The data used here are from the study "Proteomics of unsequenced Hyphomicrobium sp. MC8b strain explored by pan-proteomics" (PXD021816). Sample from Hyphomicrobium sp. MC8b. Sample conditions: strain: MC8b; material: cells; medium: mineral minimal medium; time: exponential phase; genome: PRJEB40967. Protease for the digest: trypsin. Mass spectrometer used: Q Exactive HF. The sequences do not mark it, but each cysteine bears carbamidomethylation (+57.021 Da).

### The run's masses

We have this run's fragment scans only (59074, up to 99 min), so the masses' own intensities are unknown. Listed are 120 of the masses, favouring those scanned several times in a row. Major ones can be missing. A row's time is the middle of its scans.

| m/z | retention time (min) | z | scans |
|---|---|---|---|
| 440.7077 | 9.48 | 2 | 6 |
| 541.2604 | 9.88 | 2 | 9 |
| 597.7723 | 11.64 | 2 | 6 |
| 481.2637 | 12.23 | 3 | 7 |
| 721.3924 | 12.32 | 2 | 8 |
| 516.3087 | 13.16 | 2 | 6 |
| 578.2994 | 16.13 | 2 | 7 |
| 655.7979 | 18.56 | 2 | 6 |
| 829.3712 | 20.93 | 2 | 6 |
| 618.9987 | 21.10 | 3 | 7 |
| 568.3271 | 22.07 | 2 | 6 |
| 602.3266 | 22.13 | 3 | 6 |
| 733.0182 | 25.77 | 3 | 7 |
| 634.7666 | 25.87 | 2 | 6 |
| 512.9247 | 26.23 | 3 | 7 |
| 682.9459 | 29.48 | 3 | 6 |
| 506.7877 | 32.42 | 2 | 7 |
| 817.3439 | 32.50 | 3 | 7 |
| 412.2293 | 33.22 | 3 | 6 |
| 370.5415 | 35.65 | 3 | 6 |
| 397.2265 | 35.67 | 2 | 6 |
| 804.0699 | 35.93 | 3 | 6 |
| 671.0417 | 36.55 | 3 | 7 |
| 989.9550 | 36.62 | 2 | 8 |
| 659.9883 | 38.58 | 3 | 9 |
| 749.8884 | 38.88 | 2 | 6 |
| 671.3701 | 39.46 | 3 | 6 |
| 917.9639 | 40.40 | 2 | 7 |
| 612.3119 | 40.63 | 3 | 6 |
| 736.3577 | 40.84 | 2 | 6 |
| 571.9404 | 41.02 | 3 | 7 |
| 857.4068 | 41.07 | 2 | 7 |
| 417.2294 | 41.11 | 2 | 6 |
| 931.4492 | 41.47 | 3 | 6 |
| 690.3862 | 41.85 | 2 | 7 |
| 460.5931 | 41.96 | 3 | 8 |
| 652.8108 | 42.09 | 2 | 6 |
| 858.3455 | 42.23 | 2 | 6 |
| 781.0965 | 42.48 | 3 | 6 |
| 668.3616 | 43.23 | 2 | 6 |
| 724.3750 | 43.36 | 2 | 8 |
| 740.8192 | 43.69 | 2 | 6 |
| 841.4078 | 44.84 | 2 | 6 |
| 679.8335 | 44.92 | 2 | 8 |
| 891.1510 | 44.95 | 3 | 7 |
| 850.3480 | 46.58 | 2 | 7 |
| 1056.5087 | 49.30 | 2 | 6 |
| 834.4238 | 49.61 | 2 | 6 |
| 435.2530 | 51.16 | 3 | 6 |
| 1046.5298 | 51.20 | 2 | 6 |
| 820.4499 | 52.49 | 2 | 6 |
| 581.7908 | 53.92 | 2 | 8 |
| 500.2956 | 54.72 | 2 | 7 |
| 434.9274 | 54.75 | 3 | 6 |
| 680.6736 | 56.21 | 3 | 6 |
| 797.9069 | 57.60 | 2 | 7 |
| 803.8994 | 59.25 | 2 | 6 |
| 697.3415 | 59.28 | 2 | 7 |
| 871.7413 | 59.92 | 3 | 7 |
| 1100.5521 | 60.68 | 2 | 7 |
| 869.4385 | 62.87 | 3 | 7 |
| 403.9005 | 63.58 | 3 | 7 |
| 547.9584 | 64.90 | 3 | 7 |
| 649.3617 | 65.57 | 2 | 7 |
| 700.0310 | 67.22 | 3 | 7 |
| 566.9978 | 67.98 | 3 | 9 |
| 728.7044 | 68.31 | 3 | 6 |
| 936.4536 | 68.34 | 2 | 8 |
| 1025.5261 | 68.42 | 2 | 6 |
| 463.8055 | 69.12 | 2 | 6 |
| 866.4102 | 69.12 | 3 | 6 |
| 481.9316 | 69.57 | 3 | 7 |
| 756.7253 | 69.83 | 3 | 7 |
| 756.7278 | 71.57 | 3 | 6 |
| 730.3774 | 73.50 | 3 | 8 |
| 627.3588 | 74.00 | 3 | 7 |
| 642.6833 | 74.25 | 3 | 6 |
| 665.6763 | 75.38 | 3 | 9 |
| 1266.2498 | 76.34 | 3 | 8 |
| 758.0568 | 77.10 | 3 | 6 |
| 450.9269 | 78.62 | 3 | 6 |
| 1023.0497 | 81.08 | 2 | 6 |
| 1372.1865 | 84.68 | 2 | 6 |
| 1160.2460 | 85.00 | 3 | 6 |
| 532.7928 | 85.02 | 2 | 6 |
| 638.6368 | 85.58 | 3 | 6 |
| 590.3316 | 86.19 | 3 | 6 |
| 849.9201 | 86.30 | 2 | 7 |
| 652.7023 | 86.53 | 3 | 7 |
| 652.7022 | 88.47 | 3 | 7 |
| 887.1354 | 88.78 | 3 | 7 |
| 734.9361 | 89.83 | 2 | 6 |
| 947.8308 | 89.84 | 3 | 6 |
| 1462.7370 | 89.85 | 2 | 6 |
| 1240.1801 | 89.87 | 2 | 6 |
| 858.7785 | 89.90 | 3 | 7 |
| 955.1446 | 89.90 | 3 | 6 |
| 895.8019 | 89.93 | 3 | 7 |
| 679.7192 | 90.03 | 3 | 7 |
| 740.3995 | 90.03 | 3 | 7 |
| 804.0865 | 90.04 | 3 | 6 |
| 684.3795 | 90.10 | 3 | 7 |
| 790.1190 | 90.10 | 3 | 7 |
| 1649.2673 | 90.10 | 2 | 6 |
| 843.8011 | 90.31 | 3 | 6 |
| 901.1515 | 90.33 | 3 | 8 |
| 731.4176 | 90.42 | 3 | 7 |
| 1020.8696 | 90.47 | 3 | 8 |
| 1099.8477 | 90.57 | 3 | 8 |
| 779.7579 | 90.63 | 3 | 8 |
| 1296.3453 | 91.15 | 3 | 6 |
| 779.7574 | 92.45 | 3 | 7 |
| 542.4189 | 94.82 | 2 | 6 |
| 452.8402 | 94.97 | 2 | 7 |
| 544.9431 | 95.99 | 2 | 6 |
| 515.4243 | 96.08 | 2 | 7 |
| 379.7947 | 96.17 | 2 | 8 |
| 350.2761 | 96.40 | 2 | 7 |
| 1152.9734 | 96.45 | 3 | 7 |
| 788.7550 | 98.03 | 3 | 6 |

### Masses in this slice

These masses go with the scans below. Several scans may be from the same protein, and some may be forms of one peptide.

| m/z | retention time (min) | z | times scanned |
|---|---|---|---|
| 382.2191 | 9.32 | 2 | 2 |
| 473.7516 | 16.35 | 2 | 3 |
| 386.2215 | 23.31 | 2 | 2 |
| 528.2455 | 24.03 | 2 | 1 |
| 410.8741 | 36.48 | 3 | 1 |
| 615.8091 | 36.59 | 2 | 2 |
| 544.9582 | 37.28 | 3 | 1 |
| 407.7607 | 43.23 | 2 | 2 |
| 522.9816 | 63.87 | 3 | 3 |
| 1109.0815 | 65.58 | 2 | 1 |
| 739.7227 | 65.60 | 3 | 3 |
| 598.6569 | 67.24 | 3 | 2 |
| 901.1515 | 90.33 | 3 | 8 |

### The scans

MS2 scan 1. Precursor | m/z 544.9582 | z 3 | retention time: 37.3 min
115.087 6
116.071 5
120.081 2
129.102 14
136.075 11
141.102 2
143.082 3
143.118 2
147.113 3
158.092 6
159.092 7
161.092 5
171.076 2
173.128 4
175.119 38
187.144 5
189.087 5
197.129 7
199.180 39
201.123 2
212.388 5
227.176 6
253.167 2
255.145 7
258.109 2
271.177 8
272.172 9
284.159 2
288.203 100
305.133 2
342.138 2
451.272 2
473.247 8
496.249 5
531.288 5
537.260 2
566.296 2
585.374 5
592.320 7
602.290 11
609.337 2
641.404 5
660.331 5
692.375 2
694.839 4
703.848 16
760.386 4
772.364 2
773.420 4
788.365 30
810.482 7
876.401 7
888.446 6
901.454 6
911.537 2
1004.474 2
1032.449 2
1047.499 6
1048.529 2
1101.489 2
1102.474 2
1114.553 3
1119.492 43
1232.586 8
Ranked matches:
1. IISSTSRDLEQDIR, confident, 99%
Source protein: Two-component system, NtrC family, nitrogen regulation response regulator NtrX (SAMN04488557_4015, A0A1I7NWG6, Hyphomicrobium facile)
Peak annotations:
| m/z | ion |
|---|---|
| 288.203 | y2+ |
| 199.180 | a2+ |
| 175.119 | y1+ |
| 703.848 | y12++ |
| 271.177 | y2-NH3+ |
| 888.446 | y7+ |
| 158.092 | y1-NH3+ |
| 227.176 | b2+ |
| 161.092 | internal ST-CO |
| 189.087 | internal ST |
| 660.331 | y5+ |
| 531.288 | y4+ |
| 173.128 | internal IS-CO |
| 773.420 | y6+ |
| 694.839 | y12-H2O++ |
| 760.386 | y13++ |
| 1114.553 | y9-NH3+ |
| 171.076 | internal ST-H2O |
| 201.123 | internal IS |
| 566.296 | y9++ |
| 258.109 | internal EQ |

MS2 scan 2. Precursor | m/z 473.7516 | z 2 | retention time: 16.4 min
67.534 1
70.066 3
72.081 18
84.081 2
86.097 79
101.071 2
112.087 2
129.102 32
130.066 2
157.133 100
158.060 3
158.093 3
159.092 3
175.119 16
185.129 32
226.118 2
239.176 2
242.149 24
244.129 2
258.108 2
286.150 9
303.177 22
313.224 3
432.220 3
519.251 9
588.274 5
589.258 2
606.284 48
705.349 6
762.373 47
Ranked matches:
1. ALGVSSEQR, confident, 99%
Source protein: Two-component system, NtrC family, nitrogen regulation response regulator NtrX (SAMN04488557_4015, A0A1I7NWG6, Hyphomicrobium facile)
Peak annotations:
| m/z | ion |
|---|---|
| 157.133 | a2+ |
| 86.097 | imm L/I |
| 606.284 | y5+ |
| 762.373 | y7+ |
| 185.129 | b2+ |
| 242.149 | b3+ |
| 303.177 | y2+ |
| 72.081 | imm V |
| 175.119 | y1+ |
| 519.251 | y4+ |
| 286.150 | y2-NH3+ |
| 705.349 | y6+ |
| 588.274 | y5-H2O+ |
| 432.220 | y3+ |
| 158.093 | y1-NH3+ |
| 112.087 | imm R-NH3 |
| 589.258 | y5-NH3+ |
| 226.118 | internal GVS-H2O |
| 244.129 | internal GVS |
| 258.108 | internal EQ |
| 101.071 | imm Q |

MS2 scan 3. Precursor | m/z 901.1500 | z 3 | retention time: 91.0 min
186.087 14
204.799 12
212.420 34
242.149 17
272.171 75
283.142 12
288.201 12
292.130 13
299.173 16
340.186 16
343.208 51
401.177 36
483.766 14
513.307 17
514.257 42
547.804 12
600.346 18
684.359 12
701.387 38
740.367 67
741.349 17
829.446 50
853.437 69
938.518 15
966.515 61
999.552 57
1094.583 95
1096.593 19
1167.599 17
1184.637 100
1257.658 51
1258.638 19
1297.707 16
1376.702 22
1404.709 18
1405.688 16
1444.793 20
Ranked matches:
1. REDIPELIQYFIGQVAQTSGLAPR, confident, 99%
Source protein: Two-component system, NtrC family, nitrogen regulation response regulator NtrX (SAMN04488557_4015, A0A1I7NWG6, Hyphomicrobium facile)
Peak annotations:
| m/z | ion |
|---|---|
| 1184.637 | y12+ |
| 1094.583 | b9+ |
| 272.171 | y2+ |
| 853.437 | b7+ |
| 740.367 | b6+ |
| 966.515 | b8+ |
| 999.552 | y10+ |
| 343.208 | y3+ |
| 1257.658 | b10+ |
| 829.446 | y8+ |
| 514.257 | b4+ |
| 701.387 | y7+ |
| 401.177 | b3+ |
| 1444.793 | y14+ |
| 600.346 | y6+ |
| 1404.709 | b11+ |
| 1167.599 | y12-NH3+ |
| 242.149 | internal IQ |
| 513.307 | y5+ |
| 1297.707 | y13+ |
| 340.186 | internal IPE |
| 186.087 | internal GQ |
| 483.766 | b8++ |
| 292.130 | internal QY |
| 684.359 | y7-NH3+ |
| 547.804 | b9++ |

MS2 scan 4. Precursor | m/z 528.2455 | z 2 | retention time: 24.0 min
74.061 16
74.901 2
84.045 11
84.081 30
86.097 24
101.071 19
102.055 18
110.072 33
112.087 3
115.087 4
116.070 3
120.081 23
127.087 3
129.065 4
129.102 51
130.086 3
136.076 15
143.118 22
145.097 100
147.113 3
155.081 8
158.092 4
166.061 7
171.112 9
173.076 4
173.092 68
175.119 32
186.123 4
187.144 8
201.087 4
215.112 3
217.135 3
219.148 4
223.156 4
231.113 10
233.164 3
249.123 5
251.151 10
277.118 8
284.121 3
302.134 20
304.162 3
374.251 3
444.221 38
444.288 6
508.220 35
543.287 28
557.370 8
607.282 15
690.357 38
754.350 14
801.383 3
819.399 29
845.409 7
Ranked matches:
1. TAEFVGM[Oxidation]ER, confident, 99%
Source protein: Two-component system, NtrC family, nitrogen regulation response regulator NtrX (SAMN04488557_4015, A0A1I7NWG6, Hyphomicrobium facile)
Peak annotations:
| m/z | ion |
|---|---|
| 145.097 | a2+ |
| 173.092 | b2+ |
| 444.221 | y4-CH4SO+ |
| 690.357 | y6-CH4SO+ |
| 508.220 | y4+ |
| 175.119 | y1+ |
| 819.399 | y7-CH4SO+ |
| 543.287 | y5-CH4SO+ |
| 120.081 | imm F |
| 302.134 | b3+ |
| 102.055 | imm E |
| 74.061 | a1+ |
| 607.282 | y5+ |
| 754.350 | y6+ |
| 84.045 | imm E-H2O |
| 155.081 | b2-H2O+ |
| 277.118 | internal EF |
| 249.123 | internal EF-CO |
| 201.087 | internal AE |
| 158.092 | y1-NH3+ |
| 304.162 | y2+ |
| 112.087 | imm R-NH3 |
| 284.121 | b3-H2O+ |

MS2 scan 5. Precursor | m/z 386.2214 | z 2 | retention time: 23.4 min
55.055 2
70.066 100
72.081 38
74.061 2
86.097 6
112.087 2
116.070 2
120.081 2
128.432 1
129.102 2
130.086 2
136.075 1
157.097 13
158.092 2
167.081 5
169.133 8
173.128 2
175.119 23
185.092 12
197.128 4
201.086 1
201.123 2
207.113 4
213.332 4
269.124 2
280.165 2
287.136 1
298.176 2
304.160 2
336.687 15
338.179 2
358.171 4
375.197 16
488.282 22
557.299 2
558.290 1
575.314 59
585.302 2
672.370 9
Ranked matches:
1. VPSLAER, confident, 99%
Source protein: Two-component system, NtrC family, nitrogen regulation response regulator NtrX (SAMN04488557_4015, A0A1I7NWG6, Hyphomicrobium facile)
Peak annotations:
| m/z | ion |
|---|---|
| 70.066 | imm P |
| 575.314 | y5+ |
| 72.081 | imm V |
| 175.119 | y1+ |
| 488.282 | y4+ |
| 375.197 | y3+ |
| 336.687 | y6++ |
| 157.097 | internal PS-CO |
| 185.092 | internal PS |
| 672.370 | y6+ |
| 169.133 | a2+ |
| 86.097 | imm L/I |
| 167.081 | internal PS-H2O |
| 197.128 | b2+ |
| 358.171 | y3-NH3+ |
| 158.092 | y1-NH3+ |
| 173.128 | internal SL-CO |
| 112.087 | imm R-NH3 |
| 304.160 | y2+ |
| 557.299 | y5-H2O+ |
| 201.123 | internal SL |
| 280.165 | internal PSL-H2O |
| 298.176 | internal PSL |
| 287.136 | y2-NH3+ |
| 558.290 | y5-NH3+ |
| 201.086 | internal AE |

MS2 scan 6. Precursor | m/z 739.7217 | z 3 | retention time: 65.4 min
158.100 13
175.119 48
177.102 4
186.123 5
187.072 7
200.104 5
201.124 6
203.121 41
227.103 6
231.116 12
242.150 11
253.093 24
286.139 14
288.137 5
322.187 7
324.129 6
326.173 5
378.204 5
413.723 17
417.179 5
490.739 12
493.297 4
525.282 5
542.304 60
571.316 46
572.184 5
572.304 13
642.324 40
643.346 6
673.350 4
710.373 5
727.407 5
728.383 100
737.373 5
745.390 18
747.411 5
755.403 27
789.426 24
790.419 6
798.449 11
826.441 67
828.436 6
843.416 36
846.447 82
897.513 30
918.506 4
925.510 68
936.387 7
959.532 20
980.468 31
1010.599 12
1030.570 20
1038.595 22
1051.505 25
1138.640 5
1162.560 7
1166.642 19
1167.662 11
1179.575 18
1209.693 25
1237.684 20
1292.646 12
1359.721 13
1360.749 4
Ranked matches:
1. RIGEDAIAVLQAHDWPGNVR, confident, 99%
Source protein: Two-component system, NtrC family, nitrogen regulation response regulator NtrX (SAMN04488557_4015, A0A1I7NWG6, Hyphomicrobium facile)
Peak annotations:
| m/z | ion |
|---|---|
| 728.383 | y6+ |
| 925.510 | b9+ |
| 826.441 | b8+ |
| 542.304 | y5+ |
| 175.119 | y1+ |
| 642.324 | b6+ |
| 843.416 | y7+ |
| 980.468 | y8+ |
| 897.513 | a9+ |
| 755.403 | b7+ |
| 1051.505 | y9+ |
| 1209.693 | a12+ |
| 253.093 | internal HD |
| 1038.595 | b10+ |
| 1237.684 | b12+ |
| 1166.642 | b11+ |
| 745.390 | b14++ |
| 1179.575 | y10+ |
| 413.723 | b8++ |
| 1010.599 | a10+ |
| 1292.646 | y11+ |
| 490.739 | y8++ |
| 242.150 | internal LQ |
| 798.449 | a8+ |
| 187.072 | internal GE |
| 324.129 | internal AHD |
| 525.282 | y5-NH3+ |
| 727.407 | a7+ |
| 378.204 | b7++ |
| 200.104 | internal QA |

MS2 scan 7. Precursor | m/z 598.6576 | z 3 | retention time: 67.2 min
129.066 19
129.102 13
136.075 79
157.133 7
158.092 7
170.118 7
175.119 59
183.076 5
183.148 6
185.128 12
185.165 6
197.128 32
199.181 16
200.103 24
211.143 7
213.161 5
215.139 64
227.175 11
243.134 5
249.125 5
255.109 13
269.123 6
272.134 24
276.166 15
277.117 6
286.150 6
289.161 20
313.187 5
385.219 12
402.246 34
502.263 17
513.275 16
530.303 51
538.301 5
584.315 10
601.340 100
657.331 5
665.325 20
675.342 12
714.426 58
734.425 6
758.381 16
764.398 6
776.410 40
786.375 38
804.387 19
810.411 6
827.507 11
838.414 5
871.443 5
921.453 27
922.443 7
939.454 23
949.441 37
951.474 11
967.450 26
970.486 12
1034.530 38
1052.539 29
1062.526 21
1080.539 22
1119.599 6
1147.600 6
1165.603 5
Ranked matches:
1. EIFEREYLLAQINR, confident, 99%
Source protein: Two-component system, NtrC family, nitrogen regulation response regulator NtrX (SAMN04488557_4015, A0A1I7NWG6, Hyphomicrobium facile)
Peak annotations:
| m/z | ion |
|---|---|
| 601.340 | y5+ |
| 136.075 | imm Y |
| 215.139 | a2+ |
| 175.119 | y1+ |
| 714.426 | y6+ |
| 530.303 | y4+ |
| 776.410 | y12++ |
| 786.375 | b6-H2O+ |
| 949.441 | b7-H2O+ |
| 402.246 | y3+ |
| 1052.539 | a8+ |
| 967.450 | b7+ |
| 272.134 | y2-NH3+ |
| 200.103 | internal AQ |
| 939.454 | a7+ |
| 1080.539 | b8+ |
| 1062.526 | b8-H2O+ |
| 289.161 | y2+ |
| 804.387 | b6+ |
| 513.275 | y4-NH3+ |
| 199.181 | internal LL-CO |
| 385.219 | y3-NH3+ |
| 675.342 | b5+ |
| 185.128 | internal LA |
| 827.507 | y7+ |
| 227.175 | internal LL |
| 584.315 | y5-NH3+ |
| 158.092 | y1-NH3+ |
| 157.133 | internal LA-CO |
| 277.117 | internal FE |
| 286.150 | internal ER |
| 657.331 | b5-H2O+ |
| 313.187 | internal LAQ |
| 243.134 | b2+ |
| 249.125 | internal FE-CO |

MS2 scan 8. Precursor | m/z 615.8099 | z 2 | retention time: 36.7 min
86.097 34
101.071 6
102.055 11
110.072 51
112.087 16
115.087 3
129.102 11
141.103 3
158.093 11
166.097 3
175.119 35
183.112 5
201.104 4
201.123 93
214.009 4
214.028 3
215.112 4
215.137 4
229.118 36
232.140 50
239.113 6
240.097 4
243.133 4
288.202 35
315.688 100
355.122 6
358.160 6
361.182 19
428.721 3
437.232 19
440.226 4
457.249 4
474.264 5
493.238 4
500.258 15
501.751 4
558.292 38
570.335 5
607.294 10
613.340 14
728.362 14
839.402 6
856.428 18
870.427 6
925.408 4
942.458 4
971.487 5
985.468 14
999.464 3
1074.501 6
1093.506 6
Ranked matches:
1. DLEQDIREGR, confident, 98%
Source protein: Two-component system, NtrC family, nitrogen regulation response regulator NtrX (SAMN04488557_4015, A0A1I7NWG6, Hyphomicrobium facile)
Peak annotations:
| m/z | ion |
|---|---|
| 315.688 | y5++ |
| 201.123 | a2+ |
| 232.140 | y2+ |
| 558.292 | y9++ |
| 229.118 | b2+ |
| 175.119 | y1+ |
| 86.097 | imm L/I |
| 437.232 | y7++ |
| 361.182 | y3+ |
| 856.428 | y7-NH3+ |
| 112.087 | imm R-NH3 |
| 500.258 | y4-NH3+ |
| 728.362 | y6-NH3+ |
| 613.340 | y5-NH3+ |
| 985.468 | y8-NH3+ |
| 158.093 | y1-NH3+ |
| 102.055 | imm E |
| 607.294 | precursor-NH3++ |
| 101.071 | imm Q |
| 358.160 | b3+ |
| 870.427 | b7+ |
| 215.112 | y2-NH3+ |
| 215.137 | internal LE-CO |
| 243.133 | internal LE |
| 501.751 | y8++ |
| 493.238 | y8-NH3++ |
| 999.464 | b8+ |
| 428.721 | y7-NH3++ |

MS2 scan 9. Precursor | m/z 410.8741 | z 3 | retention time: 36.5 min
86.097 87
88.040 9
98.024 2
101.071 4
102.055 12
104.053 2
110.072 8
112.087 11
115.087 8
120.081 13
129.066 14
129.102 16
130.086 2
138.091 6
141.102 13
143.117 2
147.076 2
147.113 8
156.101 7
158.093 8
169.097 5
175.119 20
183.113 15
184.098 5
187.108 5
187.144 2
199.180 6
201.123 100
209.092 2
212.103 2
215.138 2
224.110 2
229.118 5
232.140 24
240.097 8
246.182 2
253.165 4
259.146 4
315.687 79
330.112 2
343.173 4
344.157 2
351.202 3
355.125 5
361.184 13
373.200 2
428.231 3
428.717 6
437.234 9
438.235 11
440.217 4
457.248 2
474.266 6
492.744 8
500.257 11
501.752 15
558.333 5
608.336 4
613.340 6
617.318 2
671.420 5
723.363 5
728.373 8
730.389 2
Same neutral mass as scan 8, at another charge and at about the same time. Shared peaks include that scan's b2+, y1+, y2+, y3+, y5++, y7++ and y8++.
Ranked matches:
1. DLEQDIREGR, confident, 99%
Source protein: Two-component system, NtrC family, nitrogen regulation response regulator NtrX (SAMN04488557_4015, A0A1I7NWG6, Hyphomicrobium facile)
Peak annotations:
| m/z | ion |
|---|---|
| 201.123 | a2+ |
| 86.097 | imm L/I |
| 315.687 | y5++ |
| 232.140 | y2+ |
| 175.119 | y1+ |
| 501.752 | y8++ |
| 361.184 | y3+ |
| 102.055 | imm E |
| 112.087 | imm R-NH3 |
| 500.257 | y4-NH3+ |
| 437.234 | y7++ |
| 88.040 | a1+ |
| 158.093 | y1-NH3+ |
| 492.744 | y8-H2O++ |
| 728.373 | y6-NH3+ |
| 428.717 | y7-NH3++ |
| 613.340 | y5-NH3+ |
| 229.118 | b2+ |
| 101.071 | imm Q |
| 343.173 | y3-H2O+ |
| 259.146 | y4++ |
| 373.200 | y6++ |
| 344.157 | y3-NH3+ |

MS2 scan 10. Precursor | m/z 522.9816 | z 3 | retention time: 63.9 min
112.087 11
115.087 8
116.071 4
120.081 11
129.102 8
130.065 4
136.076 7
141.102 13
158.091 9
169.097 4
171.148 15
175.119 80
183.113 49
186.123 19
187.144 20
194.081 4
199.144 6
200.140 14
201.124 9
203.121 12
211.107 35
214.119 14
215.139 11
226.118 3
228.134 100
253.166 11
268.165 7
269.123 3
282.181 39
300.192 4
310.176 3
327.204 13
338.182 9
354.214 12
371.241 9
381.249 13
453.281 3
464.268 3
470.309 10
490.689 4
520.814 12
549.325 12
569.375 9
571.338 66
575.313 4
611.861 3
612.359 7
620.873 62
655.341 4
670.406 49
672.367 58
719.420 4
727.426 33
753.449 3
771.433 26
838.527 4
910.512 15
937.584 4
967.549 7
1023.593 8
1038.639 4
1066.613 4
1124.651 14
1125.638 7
Against scan 5, this peptide measures about 795.49 Da heavier. Shared peaks include scan 5's y1+, y5+ and y6+.
Ranked matches:
1. LNVVTLRVPSLAER, confident, 99%
Source protein: Two-component system, NtrC family, nitrogen regulation response regulator NtrX (SAMN04488557_4015, A0A1I7NWG6, Hyphomicrobium facile)
Peak annotations:
| m/z | ion |
|---|---|
| 228.134 | b2+ |
| 175.119 | y1+ |
| 571.338 | y10++ |
| 620.873 | y11++ |
| 672.367 | y6+ |
| 183.113 | internal VT-H2O |
| 670.406 | y12++ |
| 282.181 | internal VVT-H2O |
| 211.107 | b2-NH3+ |
| 727.426 | y13++ |
| 771.433 | y7+ |
| 187.144 | internal TL-CO |
| 186.123 | internal NV-CO |
| 171.148 | internal VV-CO |
| 910.512 | y8-NH3+ |
| 200.140 | a2+ |
| 214.119 | internal NV |
| 1124.651 | y10-NH3+ |
| 327.204 | b3+ |
| 520.814 | y9++ |
| 112.087 | imm R-NH3 |
| 215.139 | internal TL |
| 470.309 | internal VTLR |
| 201.124 | internal VT |
| 371.241 | internal TLR |
| 158.091 | y1-NH3+ |
| 1023.593 | y9-NH3+ |
| 612.359 | y11-NH3++ |
| 199.144 | internal VV |
| 575.313 | y5+ |
| 300.192 | internal VVT |
| 655.341 | y6-NH3+ |
| 464.268 | y8++ |
| 611.861 | y11-H2O++ |
| 310.176 | b3-NH3+ |

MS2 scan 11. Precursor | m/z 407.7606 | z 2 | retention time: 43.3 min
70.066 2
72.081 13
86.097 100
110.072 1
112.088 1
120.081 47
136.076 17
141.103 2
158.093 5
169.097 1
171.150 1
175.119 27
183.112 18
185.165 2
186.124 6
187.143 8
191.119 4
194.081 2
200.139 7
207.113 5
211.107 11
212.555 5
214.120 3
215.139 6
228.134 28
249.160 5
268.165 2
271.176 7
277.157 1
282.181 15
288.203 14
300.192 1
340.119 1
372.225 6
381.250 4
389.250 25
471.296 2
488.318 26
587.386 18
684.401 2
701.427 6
Ranked matches:
1. LNVVTLR, confident, 99%
Source protein: Two-component system, NtrC family, nitrogen regulation response regulator NtrX (SAMN04488557_4015, A0A1I7NWG6, Hyphomicrobium facile)
Peak annotations:
| m/z | ion |
|---|---|
| 86.097 | imm L/I |
| 228.134 | b2+ |
| 175.119 | y1+ |
| 488.318 | y4+ |
| 389.250 | y3+ |
| 587.386 | y5+ |
| 282.181 | internal VVT-H2O |
| 288.203 | y2+ |
| 72.081 | imm V |
| 211.107 | b2-NH3+ |
| 187.143 | internal TL-CO |
| 271.176 | y2-NH3+ |
| 200.139 | a2+ |
| 701.427 | y6+ |
| 186.124 | internal NV-CO |
| 372.225 | y3-NH3+ |
| 215.139 | internal TL |
| 158.093 | y1-NH3+ |
| 214.120 | internal NV |
| 684.401 | y6-NH3+ |
| 471.296 | y4-NH3+ |
| 112.088 | imm R-NH3 |
| 300.192 | internal VVT |

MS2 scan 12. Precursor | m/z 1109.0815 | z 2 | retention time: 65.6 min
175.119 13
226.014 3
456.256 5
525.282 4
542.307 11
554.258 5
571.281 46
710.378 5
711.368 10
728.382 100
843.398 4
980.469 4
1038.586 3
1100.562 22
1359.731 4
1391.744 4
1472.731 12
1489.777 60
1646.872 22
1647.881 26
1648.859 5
Same neutral mass as scan 6, in a different charge state and at about the same time. The peaks in common include that scan's b10+, y1+, y5+, y6+, y7+ and y8+.
Ranked matches:
1. RIGEDAIAVLQAHDWPGNVR, probable, 90%
Source protein: Two-component system, NtrC family, nitrogen regulation response regulator NtrX (SAMN04488557_4015, A0A1I7NWG6, Hyphomicrobium facile)
Peak annotations:
| m/z | ion |
|---|---|
| 728.382 | y6+ |
| 1489.777 | b14+ |
| 571.281 | b5+ |
| 1647.881 | y15+ isotope |
| 1100.562 | precursor-NH3++ |
| 1646.872 | y15+ |
| 175.119 | y1+ |
| 1472.731 | b14-NH3+ |
| 542.307 | y5+ |
| 711.368 | y6-NH3+ |
| 554.258 | b5-NH3+ |
| 456.256 | b4+ |
| 980.469 | y8+ |
| 525.282 | y5-NH3+ |
| 843.398 | y7+ |
| 1038.586 | b10+ |

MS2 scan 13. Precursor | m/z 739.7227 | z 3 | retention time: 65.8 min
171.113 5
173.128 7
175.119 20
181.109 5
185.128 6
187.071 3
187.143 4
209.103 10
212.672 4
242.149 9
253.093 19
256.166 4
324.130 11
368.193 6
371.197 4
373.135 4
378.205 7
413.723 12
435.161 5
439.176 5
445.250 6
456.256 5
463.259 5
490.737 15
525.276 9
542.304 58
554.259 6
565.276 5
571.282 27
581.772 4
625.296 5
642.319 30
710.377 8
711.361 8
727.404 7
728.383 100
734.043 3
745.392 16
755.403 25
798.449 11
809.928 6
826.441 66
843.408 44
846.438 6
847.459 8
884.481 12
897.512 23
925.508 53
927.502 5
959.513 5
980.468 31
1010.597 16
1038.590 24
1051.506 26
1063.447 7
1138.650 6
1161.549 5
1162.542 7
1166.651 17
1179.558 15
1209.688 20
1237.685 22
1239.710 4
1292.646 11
The same neutral mass as scan 12, at another charge and at about the same time. The peaks in common include scan 12's b4+, b5+, b10+, y1+, y5+, y6+, y7+ and y8+.
Ranked matches:
1. RIGEDAIAVLQAHDWPGNVR, confident, 99%
Source protein: Two-component system, NtrC family, nitrogen regulation response regulator NtrX (SAMN04488557_4015, A0A1I7NWG6, Hyphomicrobium facile)
Peak annotations:
| m/z | ion |
|---|---|
| 728.383 | y6+ |
| 826.441 | b8+ |
| 542.304 | y5+ |
| 925.508 | b9+ |
| 843.408 | y7+ |
| 980.468 | y8+ |
| 642.319 | b6+ |
| 571.282 | b5+ |
| 1051.506 | y9+ |
| 755.403 | b7+ |
| 1038.590 | b10+ |
| 897.512 | a9+ |
| 1237.685 | b12+ |
| 1209.688 | a12+ |
| 175.119 | y1+ |
| 253.093 | internal HD |
| 1166.651 | b11+ |
| 1010.597 | a10+ |
| 745.392 | b14++ |
| 490.737 | y8++ |
| 1179.558 | y10+ |
| 413.723 | b8++ |
| 798.449 | a8+ |
| 324.130 | internal AHD |
| 1292.646 | y11+ |
| 209.103 | internal AH |
| 242.149 | internal LQ |
| 525.276 | y5-NH3+ |
| 711.361 | y6-NH3+ |
| 1162.542 | y10-NH3+ |
| 378.205 | b7++ |
| 727.404 | a7+ |
| 445.250 | y4+ |
| 368.193 | internal PGNV |
| 1138.650 | a11+ |
| 185.128 | internal AI |
| 554.259 | b5-NH3+ |
| 463.259 | b9++ |
| 625.296 | b6-NH3+ |
| 456.256 | b4+ |
| 171.113 | internal IG |
| 181.109 | internal AH-CO |
| 1161.549 | y10-H2O+ |
| 581.772 | y10-NH3++ |
| 256.166 | internal AIA |
| 373.135 | internal GEDA |
| 734.043 | precursor-NH3+++ |
| 187.071 | internal GE |

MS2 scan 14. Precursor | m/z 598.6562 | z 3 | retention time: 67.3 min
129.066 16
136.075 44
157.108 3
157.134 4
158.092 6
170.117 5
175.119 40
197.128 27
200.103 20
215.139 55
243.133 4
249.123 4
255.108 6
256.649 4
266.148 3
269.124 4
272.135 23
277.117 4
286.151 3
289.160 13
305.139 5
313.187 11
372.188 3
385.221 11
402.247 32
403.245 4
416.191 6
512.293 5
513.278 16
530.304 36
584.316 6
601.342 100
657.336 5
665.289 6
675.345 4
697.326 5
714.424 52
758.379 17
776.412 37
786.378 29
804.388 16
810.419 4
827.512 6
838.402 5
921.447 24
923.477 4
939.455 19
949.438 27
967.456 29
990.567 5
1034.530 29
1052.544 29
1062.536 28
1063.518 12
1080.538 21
The same precursor as scan 7 and at about the same time. The peaks in common include scan 7's y1+, y2+, y3+, y4+, y5+, y6+, y7+ and y12++.
Ranked matches:
1. EIFEREYLLAQINR, confident, 99%
Source protein: Two-component system, NtrC family, nitrogen regulation response regulator NtrX (SAMN04488557_4015, A0A1I7NWG6, Hyphomicrobium facile)
Peak annotations:
| m/z | ion |
|---|---|
| 601.342 | y5+ |
| 215.139 | a2+ |
| 714.424 | y6+ |
| 136.075 | imm Y |
| 175.119 | y1+ |
| 776.412 | y12++ |
| 530.304 | y4+ |
| 402.247 | y3+ |
| 786.378 | b6-H2O+ |
| 1052.544 | a8+ |
| 967.456 | b7+ |
| 1062.536 | b8-H2O+ |
| 949.438 | b7-H2O+ |
| 272.135 | y2-NH3+ |
| 1080.538 | b8+ |
| 200.103 | internal AQ |
| 939.455 | a7+ |
| 513.278 | y4-NH3+ |
| 804.388 | b6+ |
| 289.160 | y2+ |
| 1063.518 | b8-NH3+ |
| 313.187 | internal LAQ |
| 385.221 | y3-NH3+ |
| 158.092 | y1-NH3+ |
| 827.512 | y7+ |
| 584.316 | y5-NH3+ |
| 990.567 | y8+ |
| 512.293 | y4-H2O+ |
| 657.336 | b5-H2O+ |
| 243.133 | b2+ |
| 249.123 | internal FE-CO |
| 675.345 | b5+ |
| 810.419 | b13++ |
| 277.117 | internal FE |
| 372.188 | b3-H2O+ |
| 157.108 | y1-H2O+ |
| 286.151 | internal ER |

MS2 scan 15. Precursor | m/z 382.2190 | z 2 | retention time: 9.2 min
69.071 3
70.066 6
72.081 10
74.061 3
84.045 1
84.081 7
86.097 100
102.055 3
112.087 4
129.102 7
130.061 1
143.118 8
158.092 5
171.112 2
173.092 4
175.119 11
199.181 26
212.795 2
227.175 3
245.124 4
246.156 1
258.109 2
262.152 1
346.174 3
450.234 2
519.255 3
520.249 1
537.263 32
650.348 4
Ranked matches:
1. IISSTSR, confident, 99%
Source protein: Two-component system, NtrC family, nitrogen regulation response regulator NtrX (SAMN04488557_4015, A0A1I7NWG6, Hyphomicrobium facile)
Peak annotations:
| m/z | ion |
|---|---|
| 86.097 | imm L/I |
| 537.263 | y5+ |
| 199.181 | a2+ |
| 175.119 | y1+ |
| 158.092 | y1-NH3+ |
| 245.124 | y2-NH3+ |
| 650.348 | y6+ |
| 112.087 | imm R-NH3 |
| 227.175 | b2+ |
| 74.061 | imm T |
| 346.174 | y3-NH3+ |
| 519.255 | y5-H2O+ |
| 450.234 | y4+ |
| 262.152 | y2+ |

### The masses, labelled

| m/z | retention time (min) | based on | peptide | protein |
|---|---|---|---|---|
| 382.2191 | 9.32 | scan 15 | IISSTSR | Two-component system, NtrC family, nitrogen regulation response regulator NtrX (A0A1I7NWG6) |
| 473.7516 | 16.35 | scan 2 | ALGVSSEQR | Two-component system, NtrC family, nitrogen regulation response regulator NtrX (A0A1I7NWG6) |
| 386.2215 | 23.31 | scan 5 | VPSLAER | Two-component system, NtrC family, nitrogen regulation response regulator NtrX (A0A1I7NWG6) |
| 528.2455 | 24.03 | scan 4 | TAEFVGM[Oxidation]ER | Two-component system, NtrC family, nitrogen regulation response regulator NtrX (A0A1I7NWG6) |
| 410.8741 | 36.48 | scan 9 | DLEQDIREGR | Two-component system, NtrC family, nitrogen regulation response regulator NtrX (A0A1I7NWG6) |
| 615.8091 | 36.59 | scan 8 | DLEQDIREGR | Two-component system, NtrC family, nitrogen regulation response regulator NtrX (A0A1I7NWG6) |
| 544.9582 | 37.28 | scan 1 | IISSTSRDLEQDIR | Two-component system, NtrC family, nitrogen regulation response regulator NtrX (A0A1I7NWG6) |
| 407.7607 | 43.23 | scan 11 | LNVVTLR | Two-component system, NtrC family, nitrogen regulation response regulator NtrX (A0A1I7NWG6) |
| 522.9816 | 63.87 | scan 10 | LNVVTLRVPSLAER | Two-component system, NtrC family, nitrogen regulation response regulator NtrX (A0A1I7NWG6) |
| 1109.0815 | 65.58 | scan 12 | RIGEDAIAVLQAHDWPGNVR | Two-component system, NtrC family, nitrogen regulation response regulator NtrX (A0A1I7NWG6) |
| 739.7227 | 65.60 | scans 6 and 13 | RIGEDAIAVLQAHDWPGNVR | Two-component system, NtrC family, nitrogen regulation response regulator NtrX (A0A1I7NWG6) |
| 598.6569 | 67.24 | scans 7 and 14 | EIFEREYLLAQINR | Two-component system, NtrC family, nitrogen regulation response regulator NtrX (A0A1I7NWG6) |
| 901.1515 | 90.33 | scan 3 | REDIPELIQYFIGQVAQTSGLAPR | Two-component system, NtrC family, nitrogen regulation response regulator NtrX (A0A1I7NWG6) |

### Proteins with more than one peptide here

- Scans 1, 2, 3, 4, 5, 6, 7, 8, 9, 10, 11, 12, 13, 14 and 15: 11 peptides of Two-component system, NtrC family, nitrogen regulation response regulator NtrX (SAMN04488557_4015, A0A1I7NWG6, Hyphomicrobium facile). These scans cover residues 275-291, 300-357, 412-425, 433-441 and 450-458 of its 466 residues.